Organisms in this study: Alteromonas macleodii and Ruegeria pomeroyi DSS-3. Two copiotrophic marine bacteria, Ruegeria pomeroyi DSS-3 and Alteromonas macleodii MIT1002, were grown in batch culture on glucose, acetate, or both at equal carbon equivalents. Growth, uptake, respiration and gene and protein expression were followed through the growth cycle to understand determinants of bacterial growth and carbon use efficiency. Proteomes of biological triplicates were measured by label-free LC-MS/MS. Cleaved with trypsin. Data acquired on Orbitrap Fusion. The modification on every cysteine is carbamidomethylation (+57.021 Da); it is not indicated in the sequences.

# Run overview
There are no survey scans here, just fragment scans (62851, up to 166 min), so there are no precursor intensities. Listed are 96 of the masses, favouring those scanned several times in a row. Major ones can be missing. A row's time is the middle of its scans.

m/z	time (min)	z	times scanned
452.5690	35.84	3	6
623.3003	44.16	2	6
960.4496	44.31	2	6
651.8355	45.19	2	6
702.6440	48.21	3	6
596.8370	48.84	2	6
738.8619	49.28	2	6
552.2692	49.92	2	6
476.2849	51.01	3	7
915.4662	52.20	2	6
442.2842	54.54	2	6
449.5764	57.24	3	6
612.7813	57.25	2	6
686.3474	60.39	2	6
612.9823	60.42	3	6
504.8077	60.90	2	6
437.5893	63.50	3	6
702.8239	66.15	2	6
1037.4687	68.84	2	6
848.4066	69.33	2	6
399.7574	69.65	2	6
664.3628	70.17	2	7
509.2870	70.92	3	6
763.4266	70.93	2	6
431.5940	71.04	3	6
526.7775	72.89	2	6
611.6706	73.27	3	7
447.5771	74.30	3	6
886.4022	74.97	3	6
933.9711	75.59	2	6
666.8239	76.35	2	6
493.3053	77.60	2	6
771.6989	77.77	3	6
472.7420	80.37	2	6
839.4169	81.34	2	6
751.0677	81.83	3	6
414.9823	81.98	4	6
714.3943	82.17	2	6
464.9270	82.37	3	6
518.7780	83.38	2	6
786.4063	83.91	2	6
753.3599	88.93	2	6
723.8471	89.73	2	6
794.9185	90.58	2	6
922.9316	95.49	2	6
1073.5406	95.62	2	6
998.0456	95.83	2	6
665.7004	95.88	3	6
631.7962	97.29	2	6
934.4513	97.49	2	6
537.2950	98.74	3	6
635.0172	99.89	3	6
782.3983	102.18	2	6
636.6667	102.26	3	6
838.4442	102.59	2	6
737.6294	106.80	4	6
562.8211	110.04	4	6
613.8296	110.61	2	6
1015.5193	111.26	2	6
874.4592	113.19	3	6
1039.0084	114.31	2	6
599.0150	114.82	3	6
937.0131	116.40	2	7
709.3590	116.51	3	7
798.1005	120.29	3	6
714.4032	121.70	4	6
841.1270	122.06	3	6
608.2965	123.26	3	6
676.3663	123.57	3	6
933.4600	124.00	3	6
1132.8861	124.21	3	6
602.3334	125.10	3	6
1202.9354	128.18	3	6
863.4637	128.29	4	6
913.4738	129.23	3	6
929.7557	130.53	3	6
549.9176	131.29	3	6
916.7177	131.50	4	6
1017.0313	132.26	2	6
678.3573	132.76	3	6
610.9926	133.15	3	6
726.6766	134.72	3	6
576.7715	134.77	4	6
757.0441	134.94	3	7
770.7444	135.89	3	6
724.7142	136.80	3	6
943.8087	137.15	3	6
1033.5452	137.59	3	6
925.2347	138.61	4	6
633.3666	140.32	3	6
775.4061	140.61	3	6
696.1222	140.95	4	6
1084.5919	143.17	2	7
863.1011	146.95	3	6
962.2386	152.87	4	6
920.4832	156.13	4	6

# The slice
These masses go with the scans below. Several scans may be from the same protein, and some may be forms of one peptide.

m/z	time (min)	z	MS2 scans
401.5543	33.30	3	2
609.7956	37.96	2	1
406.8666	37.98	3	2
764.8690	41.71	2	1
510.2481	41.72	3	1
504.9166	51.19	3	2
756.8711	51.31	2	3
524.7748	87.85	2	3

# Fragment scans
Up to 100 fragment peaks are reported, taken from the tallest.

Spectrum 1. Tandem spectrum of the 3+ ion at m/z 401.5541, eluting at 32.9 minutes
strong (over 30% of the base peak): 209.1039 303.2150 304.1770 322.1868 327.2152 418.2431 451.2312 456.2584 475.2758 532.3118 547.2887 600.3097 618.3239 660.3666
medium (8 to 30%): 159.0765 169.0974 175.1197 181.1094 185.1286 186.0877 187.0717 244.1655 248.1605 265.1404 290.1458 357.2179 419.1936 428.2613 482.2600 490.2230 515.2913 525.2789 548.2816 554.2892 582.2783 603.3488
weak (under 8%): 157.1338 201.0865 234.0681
Candidate: RIGESGAGQVTK
Posterior probability: 0.99
Alternative assignments: n/a
Protein: 6-phosphogluconate dehydrogenase domain protein (SPO0792, Q5LVB0)
Assignments: {"GAG internal": 186.0877, "y2": 248.1605, "b3": 327.2152, "a4": 428.2613, "b4": 456.2584, "b5-H2O": 525.2789, "y5": 532.3118, "b6": 600.3097, "y6": 603.3488, "y7": 660.3666}
Likely co-fragmented peptide: HAIEMAEDRK [z=3] - b2 209.1039, y2 303.2150, b3 322.1868, y3 418.2431, b4 451.2312, y4 547.2887, y5 618.3239

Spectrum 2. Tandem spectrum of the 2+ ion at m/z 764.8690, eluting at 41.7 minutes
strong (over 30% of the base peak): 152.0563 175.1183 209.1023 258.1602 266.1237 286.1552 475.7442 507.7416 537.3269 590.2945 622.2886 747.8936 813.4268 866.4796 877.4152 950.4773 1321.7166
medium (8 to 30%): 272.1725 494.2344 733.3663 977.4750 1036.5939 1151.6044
Candidate: WVTQHGGAM(+15.99)ATTPR
Posterior probability: 0.90
Alternative assignments: n/a
Protein: 6-phosphogluconate dehydrogenase domain protein (SPO0792, Q5LVB0)
Assignments: {"y1": 175.1183, "a2": 258.1602, "y2": 272.1725, "b2": 286.1552, "y10-CH4SO 2+": 475.7442, "y10 2+": 507.7416, "y12-CH4SO 2+": 590.2945, "y12 2+": 622.2886, "y9": 877.4152, "y10-CH4SO": 950.4773}

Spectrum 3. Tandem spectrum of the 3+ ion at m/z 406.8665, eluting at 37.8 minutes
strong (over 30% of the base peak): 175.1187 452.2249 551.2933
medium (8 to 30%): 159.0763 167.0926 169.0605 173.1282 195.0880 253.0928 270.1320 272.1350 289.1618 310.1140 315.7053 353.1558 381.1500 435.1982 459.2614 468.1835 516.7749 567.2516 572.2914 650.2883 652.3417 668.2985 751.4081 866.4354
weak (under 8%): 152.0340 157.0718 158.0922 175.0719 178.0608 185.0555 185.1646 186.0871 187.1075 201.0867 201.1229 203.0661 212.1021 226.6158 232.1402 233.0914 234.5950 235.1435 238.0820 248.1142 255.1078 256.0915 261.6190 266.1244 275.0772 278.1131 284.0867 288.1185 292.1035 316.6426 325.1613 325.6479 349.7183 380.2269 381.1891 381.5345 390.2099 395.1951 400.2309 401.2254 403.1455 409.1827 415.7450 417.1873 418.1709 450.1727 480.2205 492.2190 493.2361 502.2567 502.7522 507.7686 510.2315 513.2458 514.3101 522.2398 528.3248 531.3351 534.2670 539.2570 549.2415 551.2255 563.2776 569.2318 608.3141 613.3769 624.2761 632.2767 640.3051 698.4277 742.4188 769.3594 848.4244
Candidate: SAGHDVTVYNR
Posterior probability: 0.99
Alternative assignments: n/a
Protein: 6-phosphogluconate dehydrogenase domain protein (SPO0792, Q5LVB0)
Assignments: {"y1-NH3": 158.0922, "b2": 159.0763, "GH-CO internal": 167.0926, "VT-CO internal": 173.1282, "y1": 175.1187, "GH internal": 195.0880, "VT internal": 201.1229, "y3 2+": 226.6158, "b5 2+": 234.5950, "HD internal": 253.0928, "AGH internal": 266.1244, "y2-NH3": 272.1350, "YN internal": 278.1131, "y2": 289.1618, "GHD internal": 310.1140, "a4": 325.1613, "b7-H2O 2+": 325.6479, "b4": 353.1558, "AGHD internal": 381.1500, "GHDV internal": 409.1827, "y3-NH3": 435.1982, "b5-H2O": 450.1727, "y3": 452.2249, "b5": 468.1835, "y4-NH3": 534.2670, "a6": 539.2570, "b6-H2O": 549.2415, "y4": 551.2933, "b6": 567.2516, "a7": 640.3051, "b7-H2O": 650.2883, "y5": 652.3417, "b7": 668.2985, "y6": 751.4081, "y7-H2O": 848.4244, "y7": 866.4354}

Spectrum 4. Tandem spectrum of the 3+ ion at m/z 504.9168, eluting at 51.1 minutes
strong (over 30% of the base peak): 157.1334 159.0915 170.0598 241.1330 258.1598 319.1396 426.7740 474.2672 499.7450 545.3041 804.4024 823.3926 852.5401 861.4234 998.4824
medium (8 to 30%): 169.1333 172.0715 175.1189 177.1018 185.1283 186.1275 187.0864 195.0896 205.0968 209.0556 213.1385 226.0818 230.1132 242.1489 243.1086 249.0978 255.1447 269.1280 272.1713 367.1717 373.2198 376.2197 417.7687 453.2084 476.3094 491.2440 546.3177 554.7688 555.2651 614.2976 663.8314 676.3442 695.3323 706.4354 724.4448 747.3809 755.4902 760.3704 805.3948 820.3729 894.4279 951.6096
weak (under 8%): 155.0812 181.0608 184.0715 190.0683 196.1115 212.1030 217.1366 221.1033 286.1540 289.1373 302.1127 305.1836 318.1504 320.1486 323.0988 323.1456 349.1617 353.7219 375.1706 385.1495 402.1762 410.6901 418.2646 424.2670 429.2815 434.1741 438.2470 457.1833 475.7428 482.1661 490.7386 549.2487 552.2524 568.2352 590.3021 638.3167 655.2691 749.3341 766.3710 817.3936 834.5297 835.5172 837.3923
Against scan 2, the neutral mass is about 15.99 Da lighter. Recurring here: scan 2's b2, y1 and y2. Moved by the same mass, divided by the ion's charge: that scan's y9 to 861.4234, y10 2+ to 499.7450, y12 2+ to 614.2976.
Candidate: WVTQHGGAMATTPR
Posterior probability: 0.99
Alternative assignments: n/a
Protein: 6-phosphogluconate dehydrogenase domain protein (SPO0792, Q5LVB0)
Assignments: {"W immonium": 159.0915, "y1": 175.1189, "y2-NH3": 255.1447, "a2": 258.1598, "y2": 272.1713, "b2": 286.1540, "b5-NH3 2+": 318.1504, "QHG internal": 323.1456, "TQH-H2O internal": 349.1617, "TQH internal": 367.1717, "y3": 373.2198, "b7-NH3 2+": 375.1706, "b8-NH3 2+": 410.6901, "y4": 474.2672, "y10-H2O 2+": 490.7386, "y10 2+": 499.7450, "y5": 545.3041, "y11-H2O 2+": 554.7688, "y11-NH3 2+": 555.2651, "y12 2+": 614.2976, "y13 2+": 663.8314, "y6": 676.3442, "y7": 747.3809, "b7-NH3": 749.3341, "y8": 804.4024, "b8-NH3": 820.3729, "b8": 837.3923, "y9": 861.4234, "y10": 998.4824}
Likely co-fragmented peptide: LAGAGFDASAK [z=2] - b2 185.1283, b3 242.1489, y3 305.1836, y4 376.2197, y5 491.2440, y6 638.3167, y7 695.3323, y8 766.3710, y9 823.3926, y10 894.4279

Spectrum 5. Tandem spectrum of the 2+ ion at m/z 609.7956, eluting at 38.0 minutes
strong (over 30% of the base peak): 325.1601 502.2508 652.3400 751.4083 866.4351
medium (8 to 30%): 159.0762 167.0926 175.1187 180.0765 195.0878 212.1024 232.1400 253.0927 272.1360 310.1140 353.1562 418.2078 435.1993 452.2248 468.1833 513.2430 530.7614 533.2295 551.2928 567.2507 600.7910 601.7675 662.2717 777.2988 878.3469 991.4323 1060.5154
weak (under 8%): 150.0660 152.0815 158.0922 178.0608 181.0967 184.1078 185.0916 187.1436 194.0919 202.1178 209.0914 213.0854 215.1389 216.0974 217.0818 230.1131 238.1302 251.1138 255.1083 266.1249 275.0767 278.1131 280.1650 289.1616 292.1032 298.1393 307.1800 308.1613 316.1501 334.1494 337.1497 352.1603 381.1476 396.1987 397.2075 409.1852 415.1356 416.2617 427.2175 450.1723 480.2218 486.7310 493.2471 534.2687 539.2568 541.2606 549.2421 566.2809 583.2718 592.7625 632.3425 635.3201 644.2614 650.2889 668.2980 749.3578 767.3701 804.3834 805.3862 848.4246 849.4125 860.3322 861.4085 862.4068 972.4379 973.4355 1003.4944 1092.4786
The same neutral mass as scan 3, at another charge and at about the same time. Recurring here: that scan's b7, y1, y2, y3, y4, y5, y6 and y7.
Candidate: SAGHDVTVYNR
Posterior probability: 0.99
Alternative assignments: n/a
Protein: 6-phosphogluconate dehydrogenase domain protein (SPO0792, Q5LVB0)
Assignments: {"y1-NH3": 158.0922, "b2": 159.0762, "GH-CO internal": 167.0926, "y1": 175.1187, "GH internal": 195.0878, "b3": 216.0974, "HD internal": 253.0927, "AGH internal": 266.1249, "y2-NH3": 272.1360, "YN internal": 278.1131, "y2": 289.1616, "DVT-H2O internal": 298.1393, "GHD internal": 310.1140, "DVT internal": 316.1501, "a4": 325.1601, "HDV internal": 352.1603, "b4": 353.1562, "GHDV internal": 409.1852, "y3-NH3": 435.1993, "b5-H2O": 450.1723, "y3": 452.2248, "b5": 468.1833, "y8-H2O 2+": 493.2471, "y8 2+": 502.2508, "y9 2+": 530.7614, "y4-NH3": 534.2687, "a6": 539.2568, "b6-H2O": 549.2421, "y4": 551.2928, "y10 2+": 566.2809, "b6": 567.2507, "precursor-H2O 2+": 600.7910, "y5-NH3": 635.3201, "b7-H2O": 650.2889, "y5": 652.3400, "b7": 668.2980, "b8-H2O": 749.3578, "y6": 751.4083, "b8": 767.3701, "y7-H2O": 848.4246, "y7-NH3": 849.4125, "y7": 866.4351, "y8": 1003.4944, "y9": 1060.5154}
Likely co-fragmented peptide: QTLTDEDGEGR [z=2] - b2 230.1131, y2 232.1400, y5 533.2295, y6 662.2717, y7 777.2988, y8 878.3469, y9 991.4323, y10 1092.4786

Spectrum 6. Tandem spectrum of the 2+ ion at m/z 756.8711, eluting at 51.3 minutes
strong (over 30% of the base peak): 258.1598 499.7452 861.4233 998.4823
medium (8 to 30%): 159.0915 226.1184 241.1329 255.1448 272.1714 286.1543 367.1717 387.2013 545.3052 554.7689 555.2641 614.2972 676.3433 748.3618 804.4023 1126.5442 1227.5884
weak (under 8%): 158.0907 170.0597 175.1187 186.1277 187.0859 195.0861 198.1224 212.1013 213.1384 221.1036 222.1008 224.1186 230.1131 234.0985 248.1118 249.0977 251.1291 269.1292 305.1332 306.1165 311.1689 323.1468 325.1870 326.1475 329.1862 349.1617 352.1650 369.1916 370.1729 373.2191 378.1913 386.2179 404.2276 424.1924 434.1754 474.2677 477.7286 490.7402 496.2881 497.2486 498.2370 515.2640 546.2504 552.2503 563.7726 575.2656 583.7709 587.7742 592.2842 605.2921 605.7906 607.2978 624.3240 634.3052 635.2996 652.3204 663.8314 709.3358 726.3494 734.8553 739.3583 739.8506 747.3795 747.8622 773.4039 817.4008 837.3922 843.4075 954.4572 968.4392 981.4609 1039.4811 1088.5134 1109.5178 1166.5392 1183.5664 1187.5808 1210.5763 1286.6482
The same neutral mass as scan 4, at another charge and at about the same time. Shared peaks include scan 4's y6, y7, y8, y9, y10, y10 2+, y12 2+ and y13 2+.
Candidate: WVTQHGGAMATTPR
Posterior probability: 0.99
Alternative assignments: n/a
Protein: 6-phosphogluconate dehydrogenase domain protein (SPO0792, Q5LVB0)
Assignments: {"y1-NH3": 158.0907, "W immonium": 159.0915, "y1": 175.1187, "HG internal": 195.0861, "TQ-H2O internal": 212.1013, "TQ internal": 230.1131, "y2-NH3": 255.1448, "a2": 258.1598, "y2": 272.1714, "b2": 286.1543, "QHG internal": 323.1468, "TQH-H2O internal": 349.1617, "TQH internal": 367.1717, "b3-H2O": 369.1916, "y3": 373.2191, "b3": 387.2013, "TQHG internal": 424.1924, "y4": 474.2677, "y10-H2O 2+": 490.7402, "b4-H2O": 497.2486, "b4-NH3": 498.2370, "y10 2+": 499.7452, "b4": 515.2640, "y5": 545.3052, "y11-H2O 2+": 554.7689, "y11-NH3 2+": 555.2641, "y11 2+": 563.7726, "y12-H2O 2+": 605.2921, "y12-NH3 2+": 605.7906, "y12 2+": 614.2972, "a5": 624.3240, "b5-H2O": 634.3052, "b5": 652.3204, "y13 2+": 663.8314, "y6": 676.3433, "b6": 709.3358, "y7": 747.3795, "precursor-H2O 2+": 747.8622, "precursor-NH3 2+": 748.3618, "y8": 804.4023, "b8": 837.3922, "y9-H2O": 843.4075, "y9": 861.4233, "b9": 968.4392, "y10-NH3": 981.4609, "y10": 998.4823, "b10": 1039.4811, "y11-NH3": 1109.5178, "y11": 1126.5442, "y12": 1227.5884}

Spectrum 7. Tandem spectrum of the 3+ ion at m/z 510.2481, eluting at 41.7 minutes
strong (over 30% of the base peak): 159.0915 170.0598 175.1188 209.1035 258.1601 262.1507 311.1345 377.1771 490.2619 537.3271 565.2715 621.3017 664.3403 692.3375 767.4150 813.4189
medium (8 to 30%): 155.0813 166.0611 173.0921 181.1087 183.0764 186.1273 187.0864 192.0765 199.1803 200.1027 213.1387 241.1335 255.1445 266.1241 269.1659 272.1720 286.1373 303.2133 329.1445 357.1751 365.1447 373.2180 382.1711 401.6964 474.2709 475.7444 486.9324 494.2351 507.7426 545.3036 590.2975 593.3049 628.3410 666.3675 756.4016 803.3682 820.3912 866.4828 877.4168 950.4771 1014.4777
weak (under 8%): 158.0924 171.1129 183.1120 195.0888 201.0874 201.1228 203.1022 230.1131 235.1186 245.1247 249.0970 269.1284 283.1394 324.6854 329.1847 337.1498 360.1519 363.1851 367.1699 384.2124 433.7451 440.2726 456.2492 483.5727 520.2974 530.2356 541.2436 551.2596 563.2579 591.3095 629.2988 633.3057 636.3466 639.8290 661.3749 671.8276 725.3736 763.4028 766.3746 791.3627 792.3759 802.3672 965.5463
Same neutral mass as scan 2, in a different charge state and at about the same time. The peaks in common include that scan's y1, y2, y9 and y10 2+.
Candidate: WVTQHGGAM(+15.99)ATTPR
Posterior probability: 0.99
Alternative assignments: n/a
Protein: 6-phosphogluconate dehydrogenase domain protein (SPO0792, Q5LVB0)
Assignments: {"y1-NH3": 158.0924, "W immonium": 159.0915, "y1": 175.1188, "y2-NH3": 255.1445, "a2": 258.1601, "y2": 272.1720, "TQH internal": 367.1699, "y3": 373.2180, "y8-H2O 2+": 401.6964, "y4-H2O": 456.2492, "y4": 474.2709, "y10-CH4SO 2+": 475.7444, "y10 2+": 507.7426, "y5": 545.3036, "y11-NH3 2+": 563.2579, "y6-CH4SO": 628.3410, "y13-CH4SO 2+": 639.8290, "y13 2+": 671.8276, "y6": 692.3375, "y8-CH4SO": 756.4016, "y8-NH3": 803.3682, "y9-CH4SO": 813.4189, "y8": 820.3912, "y9": 877.4168, "y10-CH4SO": 950.4771, "y10": 1014.4777}
Likely co-fragmented peptide: AHGIDAVVTEPHKR [z=3] - b2 209.1035, b3 266.1241, y2 303.2133, y3 440.2726, b5 494.2351, y4 537.3271, b6 565.2715, b7 664.3403, y5 666.3675, y6 767.4150, y7 866.4828, y8 965.5463

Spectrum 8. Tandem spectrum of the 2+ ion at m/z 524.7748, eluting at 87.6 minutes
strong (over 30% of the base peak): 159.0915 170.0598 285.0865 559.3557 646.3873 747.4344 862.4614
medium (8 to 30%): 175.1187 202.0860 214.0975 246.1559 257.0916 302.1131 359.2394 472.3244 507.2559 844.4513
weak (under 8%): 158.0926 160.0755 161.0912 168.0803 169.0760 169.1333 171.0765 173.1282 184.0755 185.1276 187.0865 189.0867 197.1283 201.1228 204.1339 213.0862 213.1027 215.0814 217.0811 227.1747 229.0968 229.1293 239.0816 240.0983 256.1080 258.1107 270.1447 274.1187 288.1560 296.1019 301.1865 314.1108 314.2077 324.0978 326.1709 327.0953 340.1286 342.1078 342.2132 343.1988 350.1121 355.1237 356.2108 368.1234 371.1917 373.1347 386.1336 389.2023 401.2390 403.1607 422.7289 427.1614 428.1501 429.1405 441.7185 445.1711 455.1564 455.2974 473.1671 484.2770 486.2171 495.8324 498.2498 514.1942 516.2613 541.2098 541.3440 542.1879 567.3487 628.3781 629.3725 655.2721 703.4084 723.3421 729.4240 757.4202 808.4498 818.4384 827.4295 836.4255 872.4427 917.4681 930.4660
Candidate: WDTSSLLAR
Posterior probability: 0.99
Alternative assignments: n/a
Protein: 6-phosphogluconate dehydrogenase domain protein (SPO0792, Q5LVB0)
Assignments: {"y1-NH3": 158.0926, "W immonium": 159.0915, "TS-CO internal": 161.0912, "TS-H2O internal": 171.0765, "SL-CO internal": 173.1282, "y1": 175.1187, "LA internal": 185.1276, "TS internal": 189.0867, "SL internal": 201.1228, "DT internal": 217.0811, "LL internal": 227.1747, "y2-NH3": 229.1293, "y2": 246.1559, "SSL-H2O internal": 270.1447, "a2": 274.1187, "SSL internal": 288.1560, "b2": 302.1131, "SLL internal": 314.2077, "y3-NH3": 342.2132, "y3": 359.2394, "TSSL internal": 389.2023, "SSLL internal": 401.2390, "b3": 403.1607, "y8-H2O 2+": 422.7289, "y4-NH3": 455.2974, "y4": 472.3244, "precursor-NH3 2+": 516.2613, "y5-H2O": 541.3440, "y5": 559.3557, "y6-H2O": 628.3781, "y6": 646.3873, "y7-H2O": 729.4240, "y7": 747.4344, "y8-H2O": 844.4513, "y8": 862.4614}

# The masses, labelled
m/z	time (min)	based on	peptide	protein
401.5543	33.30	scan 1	RIGESGAGQVTK	6-phosphogluconate dehydrogenase domain protein (Q5LVB0)
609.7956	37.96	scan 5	SAGHDVTVYNR	6-phosphogluconate dehydrogenase domain protein (Q5LVB0)
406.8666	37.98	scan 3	SAGHDVTVYNR	6-phosphogluconate dehydrogenase domain protein (Q5LVB0)
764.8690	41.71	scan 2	WVTQHGGAM(+15.99)ATTPR	6-phosphogluconate dehydrogenase domain protein (Q5LVB0)
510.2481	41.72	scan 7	WVTQHGGAM(+15.99)ATTPR	6-phosphogluconate dehydrogenase domain protein (Q5LVB0)
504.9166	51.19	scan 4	WVTQHGGAMATTPR	6-phosphogluconate dehydrogenase domain protein (Q5LVB0)
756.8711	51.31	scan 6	WVTQHGGAMATTPR	6-phosphogluconate dehydrogenase domain protein (Q5LVB0)
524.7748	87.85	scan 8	WDTSSLLAR	6-phosphogluconate dehydrogenase domain protein (Q5LVB0)

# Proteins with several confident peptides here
- Scans 1, 2, 3, 4, 5, 6, 7 and 8: 4 peptides of 6-phosphogluconate dehydrogenase domain protein (SPO0792, Q5LVB0). These scans cover residues 22-32, 40-53, 161-172 and 277-285 of its 290 residues.